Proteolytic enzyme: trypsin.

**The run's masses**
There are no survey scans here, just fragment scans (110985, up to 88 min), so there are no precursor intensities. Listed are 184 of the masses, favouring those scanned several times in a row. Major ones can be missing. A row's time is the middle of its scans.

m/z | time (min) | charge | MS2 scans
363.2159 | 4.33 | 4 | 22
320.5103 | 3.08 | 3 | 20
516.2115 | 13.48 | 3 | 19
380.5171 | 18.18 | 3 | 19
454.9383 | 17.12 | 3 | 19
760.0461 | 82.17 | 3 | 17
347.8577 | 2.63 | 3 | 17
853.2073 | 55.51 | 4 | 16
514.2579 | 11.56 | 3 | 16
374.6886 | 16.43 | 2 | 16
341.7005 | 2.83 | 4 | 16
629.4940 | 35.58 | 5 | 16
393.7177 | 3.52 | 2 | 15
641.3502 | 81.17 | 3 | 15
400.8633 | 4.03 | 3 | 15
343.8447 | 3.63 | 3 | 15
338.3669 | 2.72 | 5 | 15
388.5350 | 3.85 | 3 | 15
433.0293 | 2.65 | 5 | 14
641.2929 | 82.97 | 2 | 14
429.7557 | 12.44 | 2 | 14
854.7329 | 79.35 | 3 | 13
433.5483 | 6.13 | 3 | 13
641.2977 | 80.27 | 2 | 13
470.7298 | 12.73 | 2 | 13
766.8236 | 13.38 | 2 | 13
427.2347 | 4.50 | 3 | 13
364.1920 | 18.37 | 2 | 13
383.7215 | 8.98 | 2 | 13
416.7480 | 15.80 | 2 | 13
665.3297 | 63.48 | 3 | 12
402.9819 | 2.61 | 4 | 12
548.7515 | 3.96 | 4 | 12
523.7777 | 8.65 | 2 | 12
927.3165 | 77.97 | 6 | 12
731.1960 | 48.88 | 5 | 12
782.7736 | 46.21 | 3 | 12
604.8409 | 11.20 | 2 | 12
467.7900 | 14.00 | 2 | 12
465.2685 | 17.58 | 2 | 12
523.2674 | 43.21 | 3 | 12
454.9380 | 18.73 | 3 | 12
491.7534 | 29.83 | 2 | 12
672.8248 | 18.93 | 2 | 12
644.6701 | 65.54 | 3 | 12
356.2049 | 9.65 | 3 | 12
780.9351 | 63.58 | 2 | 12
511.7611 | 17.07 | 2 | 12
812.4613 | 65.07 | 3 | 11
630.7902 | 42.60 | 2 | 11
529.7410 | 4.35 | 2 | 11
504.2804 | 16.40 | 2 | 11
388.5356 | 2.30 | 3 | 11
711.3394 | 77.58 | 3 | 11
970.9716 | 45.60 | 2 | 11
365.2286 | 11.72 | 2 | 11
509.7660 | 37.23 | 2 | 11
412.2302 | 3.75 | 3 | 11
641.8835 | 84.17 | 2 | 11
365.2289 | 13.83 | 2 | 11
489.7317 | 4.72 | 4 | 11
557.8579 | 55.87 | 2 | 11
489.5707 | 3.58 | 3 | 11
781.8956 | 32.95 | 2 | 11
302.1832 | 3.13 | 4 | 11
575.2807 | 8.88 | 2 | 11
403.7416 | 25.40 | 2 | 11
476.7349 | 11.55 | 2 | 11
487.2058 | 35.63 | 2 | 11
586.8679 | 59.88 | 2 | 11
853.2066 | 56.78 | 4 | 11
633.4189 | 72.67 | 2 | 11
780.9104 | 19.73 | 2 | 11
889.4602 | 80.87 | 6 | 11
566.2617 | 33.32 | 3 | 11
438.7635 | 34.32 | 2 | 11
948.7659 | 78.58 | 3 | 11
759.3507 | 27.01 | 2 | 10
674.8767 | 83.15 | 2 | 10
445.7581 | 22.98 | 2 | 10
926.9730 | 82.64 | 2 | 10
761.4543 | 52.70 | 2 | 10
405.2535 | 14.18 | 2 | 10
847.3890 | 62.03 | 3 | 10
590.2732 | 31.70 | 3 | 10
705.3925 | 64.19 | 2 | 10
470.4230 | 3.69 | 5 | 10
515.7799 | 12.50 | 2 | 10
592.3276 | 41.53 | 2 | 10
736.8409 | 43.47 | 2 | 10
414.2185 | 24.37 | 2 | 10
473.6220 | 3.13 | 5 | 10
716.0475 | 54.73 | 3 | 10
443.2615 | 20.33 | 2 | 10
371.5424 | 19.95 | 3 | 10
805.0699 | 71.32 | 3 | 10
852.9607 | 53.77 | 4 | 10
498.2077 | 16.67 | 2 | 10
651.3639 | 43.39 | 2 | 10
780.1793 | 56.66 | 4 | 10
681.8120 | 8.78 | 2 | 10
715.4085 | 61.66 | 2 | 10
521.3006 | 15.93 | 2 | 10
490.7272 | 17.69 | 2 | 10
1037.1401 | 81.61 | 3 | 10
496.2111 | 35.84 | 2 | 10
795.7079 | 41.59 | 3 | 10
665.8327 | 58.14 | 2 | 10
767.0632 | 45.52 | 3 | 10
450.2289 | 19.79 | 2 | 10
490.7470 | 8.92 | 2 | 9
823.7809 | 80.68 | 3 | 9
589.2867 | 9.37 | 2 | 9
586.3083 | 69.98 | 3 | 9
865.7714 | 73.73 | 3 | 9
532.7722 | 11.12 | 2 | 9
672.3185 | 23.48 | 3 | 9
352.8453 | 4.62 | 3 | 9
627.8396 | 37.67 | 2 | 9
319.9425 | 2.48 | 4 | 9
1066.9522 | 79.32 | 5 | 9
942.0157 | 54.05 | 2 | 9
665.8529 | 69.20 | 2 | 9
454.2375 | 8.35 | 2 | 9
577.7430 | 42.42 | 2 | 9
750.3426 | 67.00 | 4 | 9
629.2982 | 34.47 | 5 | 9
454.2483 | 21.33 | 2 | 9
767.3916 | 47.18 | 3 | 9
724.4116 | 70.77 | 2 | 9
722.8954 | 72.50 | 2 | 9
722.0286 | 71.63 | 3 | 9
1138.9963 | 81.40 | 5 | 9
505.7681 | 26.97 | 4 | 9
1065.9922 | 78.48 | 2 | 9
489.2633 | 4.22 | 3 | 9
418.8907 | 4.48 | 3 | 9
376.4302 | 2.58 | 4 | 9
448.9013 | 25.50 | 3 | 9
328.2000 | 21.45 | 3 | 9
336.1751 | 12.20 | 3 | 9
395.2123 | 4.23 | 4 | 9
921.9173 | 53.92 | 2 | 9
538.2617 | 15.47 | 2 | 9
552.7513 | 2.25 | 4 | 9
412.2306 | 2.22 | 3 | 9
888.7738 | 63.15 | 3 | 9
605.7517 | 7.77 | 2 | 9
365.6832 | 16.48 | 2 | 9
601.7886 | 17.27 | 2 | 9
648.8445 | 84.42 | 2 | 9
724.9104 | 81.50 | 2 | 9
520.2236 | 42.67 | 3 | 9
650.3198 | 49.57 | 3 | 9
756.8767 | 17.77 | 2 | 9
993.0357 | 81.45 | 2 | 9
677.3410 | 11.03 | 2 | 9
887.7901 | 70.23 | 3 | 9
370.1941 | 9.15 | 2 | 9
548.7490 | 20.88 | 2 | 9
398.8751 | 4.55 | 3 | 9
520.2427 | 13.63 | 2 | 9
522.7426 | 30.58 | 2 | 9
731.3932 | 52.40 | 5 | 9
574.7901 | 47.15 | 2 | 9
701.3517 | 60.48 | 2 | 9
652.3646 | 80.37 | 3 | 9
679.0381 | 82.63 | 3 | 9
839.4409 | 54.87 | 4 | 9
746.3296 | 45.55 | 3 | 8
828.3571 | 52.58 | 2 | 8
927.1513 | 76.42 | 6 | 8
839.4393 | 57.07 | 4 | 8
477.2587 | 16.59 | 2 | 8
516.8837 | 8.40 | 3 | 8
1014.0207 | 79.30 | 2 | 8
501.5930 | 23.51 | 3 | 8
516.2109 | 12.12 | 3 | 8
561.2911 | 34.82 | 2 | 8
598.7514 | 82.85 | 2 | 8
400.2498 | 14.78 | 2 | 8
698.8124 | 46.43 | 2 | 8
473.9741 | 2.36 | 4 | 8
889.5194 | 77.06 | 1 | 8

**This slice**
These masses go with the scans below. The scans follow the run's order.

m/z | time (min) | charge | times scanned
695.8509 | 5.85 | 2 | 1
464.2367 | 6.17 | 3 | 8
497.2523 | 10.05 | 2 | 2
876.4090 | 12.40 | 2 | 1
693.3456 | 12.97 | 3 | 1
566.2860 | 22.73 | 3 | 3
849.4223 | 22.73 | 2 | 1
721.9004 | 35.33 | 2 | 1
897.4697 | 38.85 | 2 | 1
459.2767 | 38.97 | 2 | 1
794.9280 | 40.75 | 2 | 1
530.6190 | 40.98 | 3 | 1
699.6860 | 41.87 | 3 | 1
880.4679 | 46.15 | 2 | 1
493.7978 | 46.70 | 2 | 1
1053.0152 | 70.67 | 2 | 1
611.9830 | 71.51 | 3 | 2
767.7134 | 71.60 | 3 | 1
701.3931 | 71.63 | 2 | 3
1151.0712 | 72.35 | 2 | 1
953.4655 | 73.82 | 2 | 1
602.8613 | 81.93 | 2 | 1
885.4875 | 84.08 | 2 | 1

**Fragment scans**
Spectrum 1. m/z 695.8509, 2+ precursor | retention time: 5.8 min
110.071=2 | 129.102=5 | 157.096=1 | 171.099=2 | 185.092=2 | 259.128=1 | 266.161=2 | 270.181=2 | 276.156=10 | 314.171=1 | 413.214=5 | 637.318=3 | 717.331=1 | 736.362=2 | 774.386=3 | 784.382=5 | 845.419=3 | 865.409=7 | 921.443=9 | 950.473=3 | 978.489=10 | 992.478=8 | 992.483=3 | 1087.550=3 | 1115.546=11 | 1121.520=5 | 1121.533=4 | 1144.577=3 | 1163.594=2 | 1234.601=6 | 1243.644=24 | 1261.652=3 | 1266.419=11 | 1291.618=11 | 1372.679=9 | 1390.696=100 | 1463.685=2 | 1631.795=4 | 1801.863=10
Top candidate: VGLEAHEEIHKE (0.99)
Ion assignments:
mz,ion
110.071,immonium H
129.102,a2
157.096,b2
259.128,y2-NH3
266.161,int HK
270.181,b3
276.156,y2
314.171,int LEA
413.214,y3
637.318,y11-H2O++
736.362,b7
784.382,y6
865.409,b8
921.443,y7
978.489,b9
992.478,y8
1087.550,a10
1115.546,b10
1121.520,y9
1234.601,y10
1243.644,b11
1291.618,y11
1390.696,precursor

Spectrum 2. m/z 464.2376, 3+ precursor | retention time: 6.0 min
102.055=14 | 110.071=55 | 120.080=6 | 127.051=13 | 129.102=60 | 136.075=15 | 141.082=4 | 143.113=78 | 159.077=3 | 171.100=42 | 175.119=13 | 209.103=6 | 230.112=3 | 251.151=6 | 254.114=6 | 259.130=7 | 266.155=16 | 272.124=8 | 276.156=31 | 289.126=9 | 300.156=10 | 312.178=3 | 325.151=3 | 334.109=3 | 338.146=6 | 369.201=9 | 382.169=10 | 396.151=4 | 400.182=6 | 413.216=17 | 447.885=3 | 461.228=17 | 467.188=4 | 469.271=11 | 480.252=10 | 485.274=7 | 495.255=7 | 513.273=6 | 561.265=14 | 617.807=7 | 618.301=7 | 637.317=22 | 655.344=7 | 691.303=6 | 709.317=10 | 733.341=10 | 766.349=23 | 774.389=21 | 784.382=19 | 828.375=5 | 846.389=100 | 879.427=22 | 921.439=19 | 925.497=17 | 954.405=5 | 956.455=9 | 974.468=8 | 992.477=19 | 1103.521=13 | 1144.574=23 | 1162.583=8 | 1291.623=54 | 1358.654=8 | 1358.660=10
Same neutral mass as scan 1, in a different charge state and at about the same time. Recurring here: scan 1's y2, y3, y6, y7, y8 and y11.
Top candidate: VGLEAHEEIHKE (0.99)
Ion assignments:
mz,ion
102.055,immonium E
110.071,immonium H
129.102,a2
259.130,y2-NH3
276.156,y2
300.156,int GLE
338.146,int EAH
396.151,int HEE
413.216,y3
461.228,y7++
467.188,int EAHE
561.265,y9++
617.807,y10++
637.317,y11-H2O++
655.344,y5
784.382,y6
921.439,y7
974.468,y8-H2O
992.477,y8
1103.521,y9-H2O
1291.623,y11

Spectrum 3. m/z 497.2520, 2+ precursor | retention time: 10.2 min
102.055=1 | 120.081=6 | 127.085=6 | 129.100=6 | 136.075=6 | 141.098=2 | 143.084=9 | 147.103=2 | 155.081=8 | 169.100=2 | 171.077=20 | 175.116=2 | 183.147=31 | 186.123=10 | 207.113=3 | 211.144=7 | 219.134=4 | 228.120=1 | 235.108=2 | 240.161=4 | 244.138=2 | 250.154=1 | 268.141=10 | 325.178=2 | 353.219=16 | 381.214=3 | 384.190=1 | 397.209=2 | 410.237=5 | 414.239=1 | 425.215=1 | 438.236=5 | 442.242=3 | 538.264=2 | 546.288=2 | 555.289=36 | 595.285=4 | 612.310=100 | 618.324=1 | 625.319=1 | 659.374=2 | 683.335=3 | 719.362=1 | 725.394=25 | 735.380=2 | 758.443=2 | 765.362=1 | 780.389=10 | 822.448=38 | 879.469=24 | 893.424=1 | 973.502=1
Top candidate: no peptide assigned

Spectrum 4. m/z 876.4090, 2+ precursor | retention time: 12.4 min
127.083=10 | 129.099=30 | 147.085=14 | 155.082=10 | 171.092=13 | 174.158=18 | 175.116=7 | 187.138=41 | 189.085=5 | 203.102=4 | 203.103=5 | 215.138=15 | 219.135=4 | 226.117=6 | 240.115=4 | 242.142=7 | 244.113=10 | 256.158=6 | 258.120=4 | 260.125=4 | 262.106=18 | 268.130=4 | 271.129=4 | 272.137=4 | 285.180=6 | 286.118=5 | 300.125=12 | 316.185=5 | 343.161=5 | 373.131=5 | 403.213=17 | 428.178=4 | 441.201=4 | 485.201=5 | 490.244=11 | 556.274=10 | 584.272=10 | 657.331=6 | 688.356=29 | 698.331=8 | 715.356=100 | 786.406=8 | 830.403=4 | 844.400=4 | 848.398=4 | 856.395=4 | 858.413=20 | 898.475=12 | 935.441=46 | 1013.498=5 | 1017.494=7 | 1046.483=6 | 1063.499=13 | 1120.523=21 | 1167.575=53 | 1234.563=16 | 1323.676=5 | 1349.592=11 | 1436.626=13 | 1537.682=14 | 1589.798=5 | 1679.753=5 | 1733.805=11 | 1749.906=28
Top candidate: TITSDNGQGYPQSPMR (0.90)
Ion assignments:
mz,ion
175.116,y1
215.138,b2
316.185,b3
403.213,b4
490.244,y4
698.331,y6-NH3
715.356,y6
856.395,b9-H2O
935.441,y8
1046.483,y9-NH3
1063.499,y9
1120.523,y10
1234.563,y11
1349.592,b13
1436.626,y13
1537.682,y14

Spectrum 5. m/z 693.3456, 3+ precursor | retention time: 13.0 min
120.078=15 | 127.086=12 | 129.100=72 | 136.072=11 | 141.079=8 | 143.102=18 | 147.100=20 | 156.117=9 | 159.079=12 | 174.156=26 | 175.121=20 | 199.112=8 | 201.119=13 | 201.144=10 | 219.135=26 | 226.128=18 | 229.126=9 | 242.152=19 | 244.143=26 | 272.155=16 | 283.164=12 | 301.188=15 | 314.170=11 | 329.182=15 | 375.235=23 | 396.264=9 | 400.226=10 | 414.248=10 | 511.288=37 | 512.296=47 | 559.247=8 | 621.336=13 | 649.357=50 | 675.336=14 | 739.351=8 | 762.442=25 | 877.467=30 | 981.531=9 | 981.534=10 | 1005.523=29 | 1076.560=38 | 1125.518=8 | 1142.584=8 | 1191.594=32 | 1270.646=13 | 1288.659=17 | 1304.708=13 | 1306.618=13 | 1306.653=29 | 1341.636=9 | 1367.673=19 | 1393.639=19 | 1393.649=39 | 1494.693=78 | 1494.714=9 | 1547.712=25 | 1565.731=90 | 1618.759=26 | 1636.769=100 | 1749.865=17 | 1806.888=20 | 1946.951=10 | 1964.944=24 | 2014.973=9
Top candidate: IGTGLAATSDDAQDIHHSIR (0.99)
Ion assignments:
mz,ion
175.121,y1
242.152,int GLA
301.188,a4
329.182,b4
375.235,y3
512.296,y4
649.357,y5
739.351,y13-NH3++
762.442,y6
877.467,y7
1005.523,y8
1076.560,y9
1191.594,y10
1306.618,y11
1393.649,y12
1494.693,y13
1547.712,y14-H2O
1565.731,y14
1618.759,y15-H2O
1636.769,y15
1749.865,y16
1806.888,y17
1946.951,y19-H2O
1964.944,y19

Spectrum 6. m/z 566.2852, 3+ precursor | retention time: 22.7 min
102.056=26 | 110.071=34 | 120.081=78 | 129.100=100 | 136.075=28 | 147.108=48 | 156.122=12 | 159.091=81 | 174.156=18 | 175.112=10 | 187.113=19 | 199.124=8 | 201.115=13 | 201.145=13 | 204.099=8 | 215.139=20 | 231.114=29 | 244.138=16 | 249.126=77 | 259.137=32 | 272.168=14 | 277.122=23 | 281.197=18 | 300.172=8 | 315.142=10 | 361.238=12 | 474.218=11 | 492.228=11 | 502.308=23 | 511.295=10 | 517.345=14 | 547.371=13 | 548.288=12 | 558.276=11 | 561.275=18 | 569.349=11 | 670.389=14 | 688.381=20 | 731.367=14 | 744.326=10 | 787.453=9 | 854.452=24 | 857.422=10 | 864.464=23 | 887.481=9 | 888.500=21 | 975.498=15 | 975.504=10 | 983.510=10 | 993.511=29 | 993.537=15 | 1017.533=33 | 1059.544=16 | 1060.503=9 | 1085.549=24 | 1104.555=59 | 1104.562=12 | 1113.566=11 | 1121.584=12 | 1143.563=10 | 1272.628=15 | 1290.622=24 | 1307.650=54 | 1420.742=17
Top candidate: EFLWQEGHTAHLTK (0.99)
Ion assignments:
mz,ion
102.056,a1
110.071,immonium H
120.081,immonium F
159.091,immonium W
215.139,int LT
249.126,a2
277.122,b2
300.172,int LW
361.238,y3
558.276,b4-H2O
569.349,y5
670.389,y6
864.464,y8
975.498,y9-H2O
993.511,y9
1104.555,y10-NH3
1121.584,y10
1290.622,y11-NH3
1307.650,y11
1420.742,y12

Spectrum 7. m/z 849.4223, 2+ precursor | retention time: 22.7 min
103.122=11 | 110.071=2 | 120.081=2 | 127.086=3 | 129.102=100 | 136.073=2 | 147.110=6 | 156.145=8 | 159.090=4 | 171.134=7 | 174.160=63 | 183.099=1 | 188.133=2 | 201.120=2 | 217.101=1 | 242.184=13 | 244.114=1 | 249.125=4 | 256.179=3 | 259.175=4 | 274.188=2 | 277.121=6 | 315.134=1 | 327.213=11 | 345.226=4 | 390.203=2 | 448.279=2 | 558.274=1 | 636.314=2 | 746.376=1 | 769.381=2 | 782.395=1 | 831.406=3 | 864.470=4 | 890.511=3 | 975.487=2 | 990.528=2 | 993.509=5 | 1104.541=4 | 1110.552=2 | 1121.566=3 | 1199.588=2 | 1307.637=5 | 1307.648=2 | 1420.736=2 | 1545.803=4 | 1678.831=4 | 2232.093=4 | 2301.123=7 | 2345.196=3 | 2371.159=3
Top candidate: EFLWQEGHTAHLTK as its M+1 isotope (0.90)
Ion assignments:
mz,ion
110.071,immonium H
120.081,immonium F
129.102,y1-H2O
147.110,y1
159.090,immonium W
249.125,a2
277.121,b2
390.203,b3
558.274,b4-H2O
864.470,y8
975.487,y9-H2O
993.509,y9
1104.541,y10-NH3
1121.566,y10
1307.648,y11
1420.736,y12

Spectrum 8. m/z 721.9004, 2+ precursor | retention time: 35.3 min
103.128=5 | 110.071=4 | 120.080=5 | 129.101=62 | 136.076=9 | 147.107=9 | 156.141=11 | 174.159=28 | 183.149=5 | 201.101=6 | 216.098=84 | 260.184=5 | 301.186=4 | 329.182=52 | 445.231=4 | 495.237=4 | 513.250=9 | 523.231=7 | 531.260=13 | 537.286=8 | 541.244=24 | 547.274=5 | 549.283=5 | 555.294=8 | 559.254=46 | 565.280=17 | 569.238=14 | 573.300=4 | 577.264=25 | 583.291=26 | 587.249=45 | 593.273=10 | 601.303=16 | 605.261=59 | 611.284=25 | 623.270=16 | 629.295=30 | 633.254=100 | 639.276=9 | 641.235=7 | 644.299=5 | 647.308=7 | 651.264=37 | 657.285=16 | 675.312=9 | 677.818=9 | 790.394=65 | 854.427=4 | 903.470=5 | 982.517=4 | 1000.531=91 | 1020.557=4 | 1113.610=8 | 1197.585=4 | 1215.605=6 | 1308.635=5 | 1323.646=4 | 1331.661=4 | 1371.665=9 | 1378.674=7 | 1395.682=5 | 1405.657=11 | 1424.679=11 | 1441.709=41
Top candidate: TNIIPIPSGSSVEK as its M+1 isotope (0.90)
Ion assignments:
mz,ion
129.101,y1-H2O
216.098,b2
301.186,a3
329.182,b3
445.231,y4-NH3
549.283,y5
790.394,y8
903.470,y9
982.517,y10-H2O
1000.531,y10
1113.610,y11

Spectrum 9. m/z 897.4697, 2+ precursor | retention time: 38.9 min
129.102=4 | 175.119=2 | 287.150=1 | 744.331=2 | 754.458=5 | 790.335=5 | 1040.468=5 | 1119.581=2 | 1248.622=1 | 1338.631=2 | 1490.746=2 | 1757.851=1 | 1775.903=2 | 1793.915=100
Top candidate: FRLEESYDLNAPLAR (0.90)
Ion assignments:
mz,ion
175.119,y1
287.150,b2-NH3
754.458,y7
1040.468,b8
1119.581,y10
1248.622,y11
1338.631,b11
1490.746,y13
1793.915,precursor

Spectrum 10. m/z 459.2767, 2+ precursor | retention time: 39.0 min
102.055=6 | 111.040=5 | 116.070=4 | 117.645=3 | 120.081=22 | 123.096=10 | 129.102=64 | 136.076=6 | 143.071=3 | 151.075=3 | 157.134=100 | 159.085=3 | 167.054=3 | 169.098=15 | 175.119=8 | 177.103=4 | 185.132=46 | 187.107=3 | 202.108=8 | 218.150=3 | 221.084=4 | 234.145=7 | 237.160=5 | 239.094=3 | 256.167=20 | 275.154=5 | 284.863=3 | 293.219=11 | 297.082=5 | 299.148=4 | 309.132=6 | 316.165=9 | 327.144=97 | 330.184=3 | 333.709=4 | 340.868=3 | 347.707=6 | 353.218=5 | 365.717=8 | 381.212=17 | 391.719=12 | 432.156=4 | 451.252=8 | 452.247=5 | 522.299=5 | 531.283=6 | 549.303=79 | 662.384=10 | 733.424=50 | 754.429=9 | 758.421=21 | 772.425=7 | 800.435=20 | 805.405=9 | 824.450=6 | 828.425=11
Top candidate: AIALPAFSK (0.99)
Ion assignments:
mz,ion
120.081,immonium F
129.102,y1-H2O
157.134,a2
169.098,int PA
185.132,b2
234.145,y2
256.167,b3
275.154,y5++
316.165,int PAF
353.218,int ALPA
381.212,y3
452.247,y4
531.283,y5-H2O
549.303,y5
662.384,y6
733.424,y7

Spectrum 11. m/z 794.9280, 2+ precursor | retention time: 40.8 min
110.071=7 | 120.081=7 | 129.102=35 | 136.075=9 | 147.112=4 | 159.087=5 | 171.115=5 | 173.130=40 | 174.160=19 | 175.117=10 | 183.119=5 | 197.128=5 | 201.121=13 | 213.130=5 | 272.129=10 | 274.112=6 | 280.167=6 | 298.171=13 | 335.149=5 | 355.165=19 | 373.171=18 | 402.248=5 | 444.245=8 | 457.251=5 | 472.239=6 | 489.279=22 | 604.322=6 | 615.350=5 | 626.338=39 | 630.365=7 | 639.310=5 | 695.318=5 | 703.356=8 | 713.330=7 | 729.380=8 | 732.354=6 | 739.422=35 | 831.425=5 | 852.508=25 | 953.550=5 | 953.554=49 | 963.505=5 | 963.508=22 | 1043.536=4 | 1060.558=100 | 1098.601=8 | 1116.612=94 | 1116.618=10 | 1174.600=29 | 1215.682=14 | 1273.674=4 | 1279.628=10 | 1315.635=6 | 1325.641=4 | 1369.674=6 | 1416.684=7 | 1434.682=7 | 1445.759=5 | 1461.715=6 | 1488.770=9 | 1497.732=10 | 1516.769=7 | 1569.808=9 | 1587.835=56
Top candidate: LTTVNPPYVFGPQR (0.99)
Ion assignments:
mz,ion
120.081,immonium F
136.075,immonium Y
175.117,y1
197.128,b2-H2O
298.171,b3-H2O
457.251,y4
604.322,y5
729.380,y13-H2O++
963.505,y8
1043.536,y9-NH3
1060.558,y9
1174.600,y10
1273.674,y11
Probable second peptide in the scan: VGDTVYTLLHGASVR (2+), giving b4 373.171, b5 472.239, y5 489.279, y6 626.338, y7 739.422, y8 852.508, y9 953.554, y10 1116.618, y11 1215.682

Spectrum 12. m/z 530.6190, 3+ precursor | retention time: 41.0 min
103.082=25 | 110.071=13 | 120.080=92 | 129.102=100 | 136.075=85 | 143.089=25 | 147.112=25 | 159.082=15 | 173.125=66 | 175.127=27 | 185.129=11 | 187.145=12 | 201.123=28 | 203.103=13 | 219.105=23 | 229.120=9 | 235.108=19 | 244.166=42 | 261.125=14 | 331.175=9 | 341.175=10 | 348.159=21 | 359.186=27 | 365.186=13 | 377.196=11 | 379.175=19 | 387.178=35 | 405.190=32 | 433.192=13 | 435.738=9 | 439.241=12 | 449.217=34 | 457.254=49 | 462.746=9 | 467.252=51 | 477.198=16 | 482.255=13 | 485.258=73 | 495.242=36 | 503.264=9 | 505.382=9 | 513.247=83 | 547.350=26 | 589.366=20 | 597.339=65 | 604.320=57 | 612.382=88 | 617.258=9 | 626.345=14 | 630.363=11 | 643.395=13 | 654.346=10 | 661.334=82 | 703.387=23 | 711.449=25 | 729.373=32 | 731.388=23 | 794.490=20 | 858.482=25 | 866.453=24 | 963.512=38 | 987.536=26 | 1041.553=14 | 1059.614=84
Top candidate: LTTVNPPYVFGPQR as its M+1 isotope (0.65); alternatively LTTVN(+0.98)PPYVFGPQR (0.10)
The 1 Da shift has two readings: isotope or deamidation.
Ion assignments, taking the likeliest candidate:
mz,ion
120.080,immonium F
136.075,immonium Y
187.145,a2
439.241,y4-H2O
457.254,y4
482.255,y8++
604.320,y5
626.345,b6
661.334,int PPYVFG
703.387,y6
729.373,y13-H2O++
866.453,y7
963.512,y8

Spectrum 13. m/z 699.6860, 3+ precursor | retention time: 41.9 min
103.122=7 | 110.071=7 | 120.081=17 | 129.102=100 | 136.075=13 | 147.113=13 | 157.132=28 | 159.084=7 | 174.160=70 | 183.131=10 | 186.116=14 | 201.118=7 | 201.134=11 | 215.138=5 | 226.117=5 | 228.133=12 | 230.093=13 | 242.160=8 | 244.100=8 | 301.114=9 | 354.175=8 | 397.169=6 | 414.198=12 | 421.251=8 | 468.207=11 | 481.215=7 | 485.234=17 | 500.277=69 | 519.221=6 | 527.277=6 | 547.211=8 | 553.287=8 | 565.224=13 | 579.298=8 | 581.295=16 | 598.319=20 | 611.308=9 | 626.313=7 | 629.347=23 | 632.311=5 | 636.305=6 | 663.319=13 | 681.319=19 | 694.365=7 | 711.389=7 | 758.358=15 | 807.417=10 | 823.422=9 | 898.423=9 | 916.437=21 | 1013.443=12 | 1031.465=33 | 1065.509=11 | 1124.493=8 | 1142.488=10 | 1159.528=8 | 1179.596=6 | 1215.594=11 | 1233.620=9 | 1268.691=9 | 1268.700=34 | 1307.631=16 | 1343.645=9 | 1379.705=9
Top candidate: ALDNALINLQDGTEEPGAQK (0.99)
Ion assignments:
mz,ion
129.102,y1-H2O
147.113,y1
157.132,a2
226.117,int PGA
301.114,int DNA
354.175,int PGAQ
397.169,b4-NH3
414.198,b4
468.207,b5-NH3
485.234,b5
500.277,y5
581.295,b6-NH3
598.319,b6
611.308,y6-H2O
758.358,y7
898.423,y9-H2O
916.437,y9
1013.443,y10-H2O
1031.465,y10
1142.488,y11-NH3
1159.528,y11

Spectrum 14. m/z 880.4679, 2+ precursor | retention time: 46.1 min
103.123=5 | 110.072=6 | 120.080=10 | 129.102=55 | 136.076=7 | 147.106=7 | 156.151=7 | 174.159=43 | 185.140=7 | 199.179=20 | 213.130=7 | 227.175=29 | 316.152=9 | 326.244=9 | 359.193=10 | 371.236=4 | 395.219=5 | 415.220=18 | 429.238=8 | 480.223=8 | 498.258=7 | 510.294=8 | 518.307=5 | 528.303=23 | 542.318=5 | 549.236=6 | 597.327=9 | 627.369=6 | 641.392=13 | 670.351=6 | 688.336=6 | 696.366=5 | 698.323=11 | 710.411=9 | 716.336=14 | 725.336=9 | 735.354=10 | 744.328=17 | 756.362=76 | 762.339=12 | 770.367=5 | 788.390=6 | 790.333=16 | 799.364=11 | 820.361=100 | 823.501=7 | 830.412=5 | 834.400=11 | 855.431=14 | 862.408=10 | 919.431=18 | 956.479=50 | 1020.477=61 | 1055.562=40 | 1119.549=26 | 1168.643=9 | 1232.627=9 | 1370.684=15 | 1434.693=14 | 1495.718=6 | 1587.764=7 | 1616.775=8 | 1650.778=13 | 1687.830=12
Top candidate: ILVSDLVTVPQDSAM(+15.99)R (0.99)
Ion assignments:
mz,ion
199.179,a2
227.175,b2
316.152,int SDL
326.244,b3
415.220,int LVSD
429.238,int DLVT
480.223,y4
510.294,b5-H2O
528.303,b5
641.392,b6
756.362,y7-CH4SO
820.361,y7
855.431,y8-CH4SO
919.431,y8
956.479,y9-CH4SO
1020.477,y9
1119.549,y10
1232.627,y11
1370.684,y13-CH4SO
1434.693,y13

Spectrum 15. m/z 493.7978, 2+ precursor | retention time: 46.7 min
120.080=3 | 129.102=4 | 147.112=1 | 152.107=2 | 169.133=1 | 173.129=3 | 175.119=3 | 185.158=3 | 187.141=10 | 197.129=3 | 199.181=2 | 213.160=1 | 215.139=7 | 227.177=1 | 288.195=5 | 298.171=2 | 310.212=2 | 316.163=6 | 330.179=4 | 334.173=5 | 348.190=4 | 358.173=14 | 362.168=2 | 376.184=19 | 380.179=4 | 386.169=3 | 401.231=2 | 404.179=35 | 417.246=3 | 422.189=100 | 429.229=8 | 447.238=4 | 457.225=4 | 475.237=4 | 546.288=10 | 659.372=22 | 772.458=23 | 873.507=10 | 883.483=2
Top candidate: LTILELER (0.85)
Ion assignments:
mz,ion
175.119,y1
197.129,b2-H2O
215.139,b2
310.212,b3-H2O
417.246,y3
546.288,y4
659.372,y5
772.458,y6
873.507,y7

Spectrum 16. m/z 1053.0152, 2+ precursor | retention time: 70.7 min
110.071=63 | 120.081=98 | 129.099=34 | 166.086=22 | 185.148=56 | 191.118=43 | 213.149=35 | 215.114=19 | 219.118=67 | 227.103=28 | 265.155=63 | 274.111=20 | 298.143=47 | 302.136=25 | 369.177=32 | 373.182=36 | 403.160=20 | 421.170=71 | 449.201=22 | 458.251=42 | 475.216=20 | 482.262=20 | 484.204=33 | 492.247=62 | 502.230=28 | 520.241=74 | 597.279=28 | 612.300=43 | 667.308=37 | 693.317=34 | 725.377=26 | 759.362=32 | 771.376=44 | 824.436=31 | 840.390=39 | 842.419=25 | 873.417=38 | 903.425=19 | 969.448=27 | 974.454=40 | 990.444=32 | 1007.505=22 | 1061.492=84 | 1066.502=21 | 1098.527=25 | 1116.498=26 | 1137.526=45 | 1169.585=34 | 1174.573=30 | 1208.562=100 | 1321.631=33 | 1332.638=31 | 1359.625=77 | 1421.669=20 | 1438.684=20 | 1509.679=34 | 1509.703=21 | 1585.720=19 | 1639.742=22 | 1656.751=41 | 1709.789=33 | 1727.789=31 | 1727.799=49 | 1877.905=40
Top candidate: FASDVFSTNFKDPEAAIVF (0.99)
Ion assignments:
mz,ion
120.081,immonium F
166.086,y1
191.118,a2
265.155,y2
302.136,int SDV
369.177,int PEAA
403.160,b4-H2O
421.170,b4
449.201,int SDVF
482.262,int PEAAI
492.247,a5
502.230,b5-H2O
520.241,b5
667.308,b6
1116.498,b10
1359.625,b12
1585.720,b14
1639.742,b15-NH3
1656.751,b15
1709.789,b16-H2O
1727.789,b16

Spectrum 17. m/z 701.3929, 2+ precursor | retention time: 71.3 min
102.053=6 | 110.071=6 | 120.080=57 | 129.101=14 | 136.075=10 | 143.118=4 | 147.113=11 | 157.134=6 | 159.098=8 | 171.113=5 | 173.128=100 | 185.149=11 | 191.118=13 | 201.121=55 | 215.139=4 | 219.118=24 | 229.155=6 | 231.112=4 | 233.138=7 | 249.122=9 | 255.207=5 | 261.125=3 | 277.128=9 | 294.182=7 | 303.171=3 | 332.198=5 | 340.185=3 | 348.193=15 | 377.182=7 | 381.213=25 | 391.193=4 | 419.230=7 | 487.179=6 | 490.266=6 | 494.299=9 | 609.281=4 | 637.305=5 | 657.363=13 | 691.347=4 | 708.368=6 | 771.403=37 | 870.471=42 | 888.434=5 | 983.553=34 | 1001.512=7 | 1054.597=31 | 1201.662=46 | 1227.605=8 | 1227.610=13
Top candidate: TVFALVNYISFK (0.99)
Ion assignments:
mz,ion
120.080,immonium F
129.101,y1-H2O
136.075,immonium Y
147.113,y1
173.128,a2
201.121,b2
294.182,y2
332.198,int FAL
348.193,b3
377.182,int VNY
381.213,y3
419.230,b4
490.266,int LVNY
494.299,y4
657.363,y5
771.403,y6
870.471,y7
983.553,y8
1054.597,y9
1201.662,y10

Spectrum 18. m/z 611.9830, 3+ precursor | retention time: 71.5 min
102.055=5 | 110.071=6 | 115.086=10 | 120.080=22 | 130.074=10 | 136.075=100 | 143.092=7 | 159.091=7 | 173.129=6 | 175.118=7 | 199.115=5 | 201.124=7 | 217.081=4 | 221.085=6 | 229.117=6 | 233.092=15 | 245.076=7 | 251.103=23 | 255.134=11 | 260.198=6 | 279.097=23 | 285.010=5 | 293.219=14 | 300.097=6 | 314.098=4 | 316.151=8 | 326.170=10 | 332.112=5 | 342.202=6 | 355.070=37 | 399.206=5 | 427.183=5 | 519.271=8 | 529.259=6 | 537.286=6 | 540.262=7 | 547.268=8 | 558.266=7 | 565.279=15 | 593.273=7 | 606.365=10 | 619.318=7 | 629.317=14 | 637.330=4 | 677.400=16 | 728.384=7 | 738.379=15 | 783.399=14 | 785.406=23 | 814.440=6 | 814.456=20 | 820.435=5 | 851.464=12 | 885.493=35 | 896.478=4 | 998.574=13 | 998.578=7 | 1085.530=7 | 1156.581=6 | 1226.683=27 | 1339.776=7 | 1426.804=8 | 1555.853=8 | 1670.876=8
Top candidate: YDESIDLIAHAAGAFLK (0.99)
Ion assignments:
mz,ion
102.055,immonium E
110.071,immonium H
120.080,immonium F
136.075,immonium Y
173.129,int SI-CO
201.124,int SI
217.081,int ES
229.117,int ID
245.076,int DE
251.103,a2
260.198,y2
279.097,b2
316.151,int SID
342.202,int IDL
606.365,y6
677.400,y7
814.456,y8
885.493,y9
998.578,y10
1226.683,y12
1339.776,y13
1426.804,y14
1555.853,y15
1670.876,y16
Probable second peptide in the scan: AANDSFAANWGVMVSHR (3+), giving y1 175.118, y5 629.317, y6 728.384, y7 785.406, y9 1085.530

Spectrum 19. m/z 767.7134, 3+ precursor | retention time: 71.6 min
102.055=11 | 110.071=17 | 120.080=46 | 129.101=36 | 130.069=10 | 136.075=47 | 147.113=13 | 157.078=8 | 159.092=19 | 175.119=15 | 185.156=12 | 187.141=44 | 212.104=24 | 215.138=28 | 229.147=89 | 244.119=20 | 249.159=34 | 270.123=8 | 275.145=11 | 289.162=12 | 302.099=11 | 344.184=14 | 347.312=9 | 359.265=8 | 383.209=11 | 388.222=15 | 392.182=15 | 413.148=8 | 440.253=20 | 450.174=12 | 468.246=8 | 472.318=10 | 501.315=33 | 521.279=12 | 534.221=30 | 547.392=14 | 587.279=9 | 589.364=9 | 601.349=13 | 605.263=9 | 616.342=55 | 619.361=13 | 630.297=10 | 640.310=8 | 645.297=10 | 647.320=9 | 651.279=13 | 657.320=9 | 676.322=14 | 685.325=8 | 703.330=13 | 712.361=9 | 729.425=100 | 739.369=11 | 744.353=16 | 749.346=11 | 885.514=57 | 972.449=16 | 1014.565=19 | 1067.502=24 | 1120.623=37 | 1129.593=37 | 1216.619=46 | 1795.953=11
Top candidate: TLEWDVNNLSDEGVLDLVNR (0.99)
Ion assignments:
mz,ion
102.055,immonium E
159.092,immonium W
175.119,y1
187.141,a2
215.138,b2
289.162,y2
302.099,int DEG
344.184,b3
501.315,y4
616.342,y5
645.297,b5
729.425,y6
744.353,b6
885.514,y8
972.449,b8
1014.565,y9
1067.502,b9-H2O
1129.593,y10
1216.619,y11

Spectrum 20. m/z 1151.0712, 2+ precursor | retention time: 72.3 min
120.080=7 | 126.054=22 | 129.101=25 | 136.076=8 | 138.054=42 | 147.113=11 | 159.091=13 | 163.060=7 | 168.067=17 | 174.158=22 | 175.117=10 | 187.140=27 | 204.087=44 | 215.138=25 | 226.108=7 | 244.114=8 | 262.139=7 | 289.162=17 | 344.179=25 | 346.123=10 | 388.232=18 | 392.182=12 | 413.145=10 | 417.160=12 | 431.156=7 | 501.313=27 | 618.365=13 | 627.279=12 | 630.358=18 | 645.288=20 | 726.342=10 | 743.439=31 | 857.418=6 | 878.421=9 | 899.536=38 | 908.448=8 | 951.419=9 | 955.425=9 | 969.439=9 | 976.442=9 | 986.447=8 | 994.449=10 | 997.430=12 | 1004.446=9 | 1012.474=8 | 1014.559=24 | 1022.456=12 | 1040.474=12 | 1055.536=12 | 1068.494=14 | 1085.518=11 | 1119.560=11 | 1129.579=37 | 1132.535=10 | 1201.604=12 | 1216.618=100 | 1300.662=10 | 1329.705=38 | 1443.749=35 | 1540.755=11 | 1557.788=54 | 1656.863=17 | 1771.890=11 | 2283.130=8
The same neutral mass as scan 19, at another charge. The peaks in common include scan 19's b3, b5, y1, y2, y4, y9, y10 and y11.
Top candidate: TLEWDVNNLSDEGVLDLVNR (0.99)
Ion assignments:
mz,ion
159.091,immonium W
175.117,y1
215.138,b2
289.162,y2
344.179,b3
388.232,y3
413.145,int EWD-H2O
431.156,int EWD
501.313,y4
627.279,b5-H2O
645.288,b5
726.342,b6-H2O
955.425,b8-NH3
1014.559,y9
1068.494,b9-NH3
1085.518,b9
1129.579,y10
1216.618,y11
1329.705,y12
1443.749,y13
1540.755,y14-NH3
1557.788,y14
1656.863,y15
1771.890,y16

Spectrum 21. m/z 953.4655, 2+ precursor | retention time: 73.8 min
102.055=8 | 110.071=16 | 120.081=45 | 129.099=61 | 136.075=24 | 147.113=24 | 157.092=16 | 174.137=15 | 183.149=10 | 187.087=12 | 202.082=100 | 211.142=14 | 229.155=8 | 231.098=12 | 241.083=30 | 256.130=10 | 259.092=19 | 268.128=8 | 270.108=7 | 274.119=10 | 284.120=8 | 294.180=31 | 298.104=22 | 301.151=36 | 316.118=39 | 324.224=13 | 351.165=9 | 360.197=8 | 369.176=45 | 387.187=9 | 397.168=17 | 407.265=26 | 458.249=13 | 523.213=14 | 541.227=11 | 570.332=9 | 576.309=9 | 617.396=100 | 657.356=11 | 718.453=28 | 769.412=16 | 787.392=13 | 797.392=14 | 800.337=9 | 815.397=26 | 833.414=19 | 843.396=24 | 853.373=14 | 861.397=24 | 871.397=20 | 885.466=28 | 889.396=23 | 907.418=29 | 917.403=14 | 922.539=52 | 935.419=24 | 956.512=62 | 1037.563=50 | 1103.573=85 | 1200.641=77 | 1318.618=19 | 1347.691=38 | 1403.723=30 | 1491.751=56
Top candidate: EEGVGSFYN(+0.98)GFTPILFK (0.99)
Ion assignments:
mz,ion
102.055,a1
120.081,immonium F
136.075,immonium Y
147.113,y1
183.149,int PI-CO
211.142,int PI
231.098,a2
241.083,b2-H2O
259.092,b2
294.180,y2
298.104,b3-H2O
301.151,int GVGS
316.118,b3
397.168,b4-H2O
407.265,y3
541.227,b6-H2O
617.396,y5
718.453,y6
787.392,y14-NH3++
922.539,y8
1037.563,y9
1200.641,y10
1347.691,y11
1491.751,y13

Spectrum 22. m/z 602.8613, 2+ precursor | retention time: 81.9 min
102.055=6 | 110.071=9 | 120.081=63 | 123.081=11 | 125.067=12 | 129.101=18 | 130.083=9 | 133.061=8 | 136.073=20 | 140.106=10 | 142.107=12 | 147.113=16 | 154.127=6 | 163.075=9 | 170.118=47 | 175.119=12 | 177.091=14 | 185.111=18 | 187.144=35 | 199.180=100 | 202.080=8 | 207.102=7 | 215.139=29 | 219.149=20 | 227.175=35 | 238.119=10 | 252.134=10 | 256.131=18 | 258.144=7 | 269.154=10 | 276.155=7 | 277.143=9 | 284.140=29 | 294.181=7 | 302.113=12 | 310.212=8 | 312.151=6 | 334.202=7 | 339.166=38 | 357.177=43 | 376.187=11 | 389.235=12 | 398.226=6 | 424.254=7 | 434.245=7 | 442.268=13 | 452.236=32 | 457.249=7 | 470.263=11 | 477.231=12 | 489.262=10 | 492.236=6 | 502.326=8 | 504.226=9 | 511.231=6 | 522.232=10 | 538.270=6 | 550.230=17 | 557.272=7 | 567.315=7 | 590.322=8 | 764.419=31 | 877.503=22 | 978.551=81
Top candidate: IITLFDILEK (0.99)
Ion assignments:
mz,ion
102.055,immonium E
120.081,immonium F
129.101,y1-H2O
147.113,y1
199.180,a2
227.175,b2
258.144,y2-H2O
276.155,y2
310.212,b3-H2O
376.187,int LFD
389.235,y3
477.231,int TLFD
502.326,y4
764.419,y6
877.503,y7
978.551,y8

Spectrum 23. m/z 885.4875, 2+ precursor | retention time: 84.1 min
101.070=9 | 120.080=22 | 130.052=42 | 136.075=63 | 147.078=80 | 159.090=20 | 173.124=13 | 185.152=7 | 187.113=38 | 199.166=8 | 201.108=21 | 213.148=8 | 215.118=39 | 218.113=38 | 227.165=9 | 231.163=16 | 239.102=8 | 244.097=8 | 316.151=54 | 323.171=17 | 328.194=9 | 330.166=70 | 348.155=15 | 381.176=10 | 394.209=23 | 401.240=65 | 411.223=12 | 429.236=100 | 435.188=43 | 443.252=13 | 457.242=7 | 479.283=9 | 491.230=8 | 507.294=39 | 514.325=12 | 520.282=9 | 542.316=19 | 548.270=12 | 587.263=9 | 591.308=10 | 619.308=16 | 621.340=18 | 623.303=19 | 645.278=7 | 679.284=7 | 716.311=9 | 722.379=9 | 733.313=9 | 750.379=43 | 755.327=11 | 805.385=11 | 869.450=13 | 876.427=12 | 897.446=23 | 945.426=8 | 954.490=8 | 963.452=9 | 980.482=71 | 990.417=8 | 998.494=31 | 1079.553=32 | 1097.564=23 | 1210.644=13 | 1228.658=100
Top candidate: ITDVIPPQAINEFTVL (0.75)
Ion assignments:
mz,ion
101.070,immonium Q
120.080,immonium F
316.151,int TDV
323.171,int PPQ
330.166,b3
394.209,int PPQA
401.240,a4
411.223,b4-H2O
429.236,b4
479.283,y4
507.294,int PPQAI
514.325,a5
542.316,b5
621.340,int PPQAIN
722.379,y6
1210.644,y11-H2O
1228.658,y11

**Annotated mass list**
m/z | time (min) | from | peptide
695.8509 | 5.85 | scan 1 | VGLEAHEEIHKE
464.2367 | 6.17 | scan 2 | VGLEAHEEIHKE
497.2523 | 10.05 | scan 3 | unlabelled
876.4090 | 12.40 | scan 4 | TITSDNGQGYPQSPMR
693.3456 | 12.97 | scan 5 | IGTGLAATSDDAQDIHHSIR
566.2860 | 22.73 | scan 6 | EFLWQEGHTAHLTK
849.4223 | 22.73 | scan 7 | EFLWQEGHTAHLTK as its M+1 isotope
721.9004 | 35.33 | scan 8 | TNIIPIPSGSSVEK as its M+1 isotope
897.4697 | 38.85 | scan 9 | FRLEESYDLNAPLAR
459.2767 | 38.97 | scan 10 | AIALPAFSK
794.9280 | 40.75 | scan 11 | LTTVNPPYVFGPQR
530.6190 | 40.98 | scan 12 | LTTVNPPYVFGPQR as its M+1 isotope (uncertain)
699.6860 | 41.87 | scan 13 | ALDNALINLQDGTEEPGAQK
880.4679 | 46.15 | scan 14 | ILVSDLVTVPQDSAM(+15.99)R
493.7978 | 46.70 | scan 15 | LTILELER
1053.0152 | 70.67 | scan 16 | FASDVFSTNFKDPEAAIVF
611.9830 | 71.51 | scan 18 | YDESIDLIAHAAGAFLK
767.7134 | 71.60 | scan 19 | TLEWDVNNLSDEGVLDLVNR
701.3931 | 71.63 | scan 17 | TVFALVNYISFK
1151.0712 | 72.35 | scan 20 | TLEWDVNNLSDEGVLDLVNR
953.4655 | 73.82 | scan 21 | EEGVGSFYN(+0.98)GFTPILFK
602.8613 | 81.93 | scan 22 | IITLFDILEK
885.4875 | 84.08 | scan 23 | ITDVIPPQAINEFTVL (uncertain)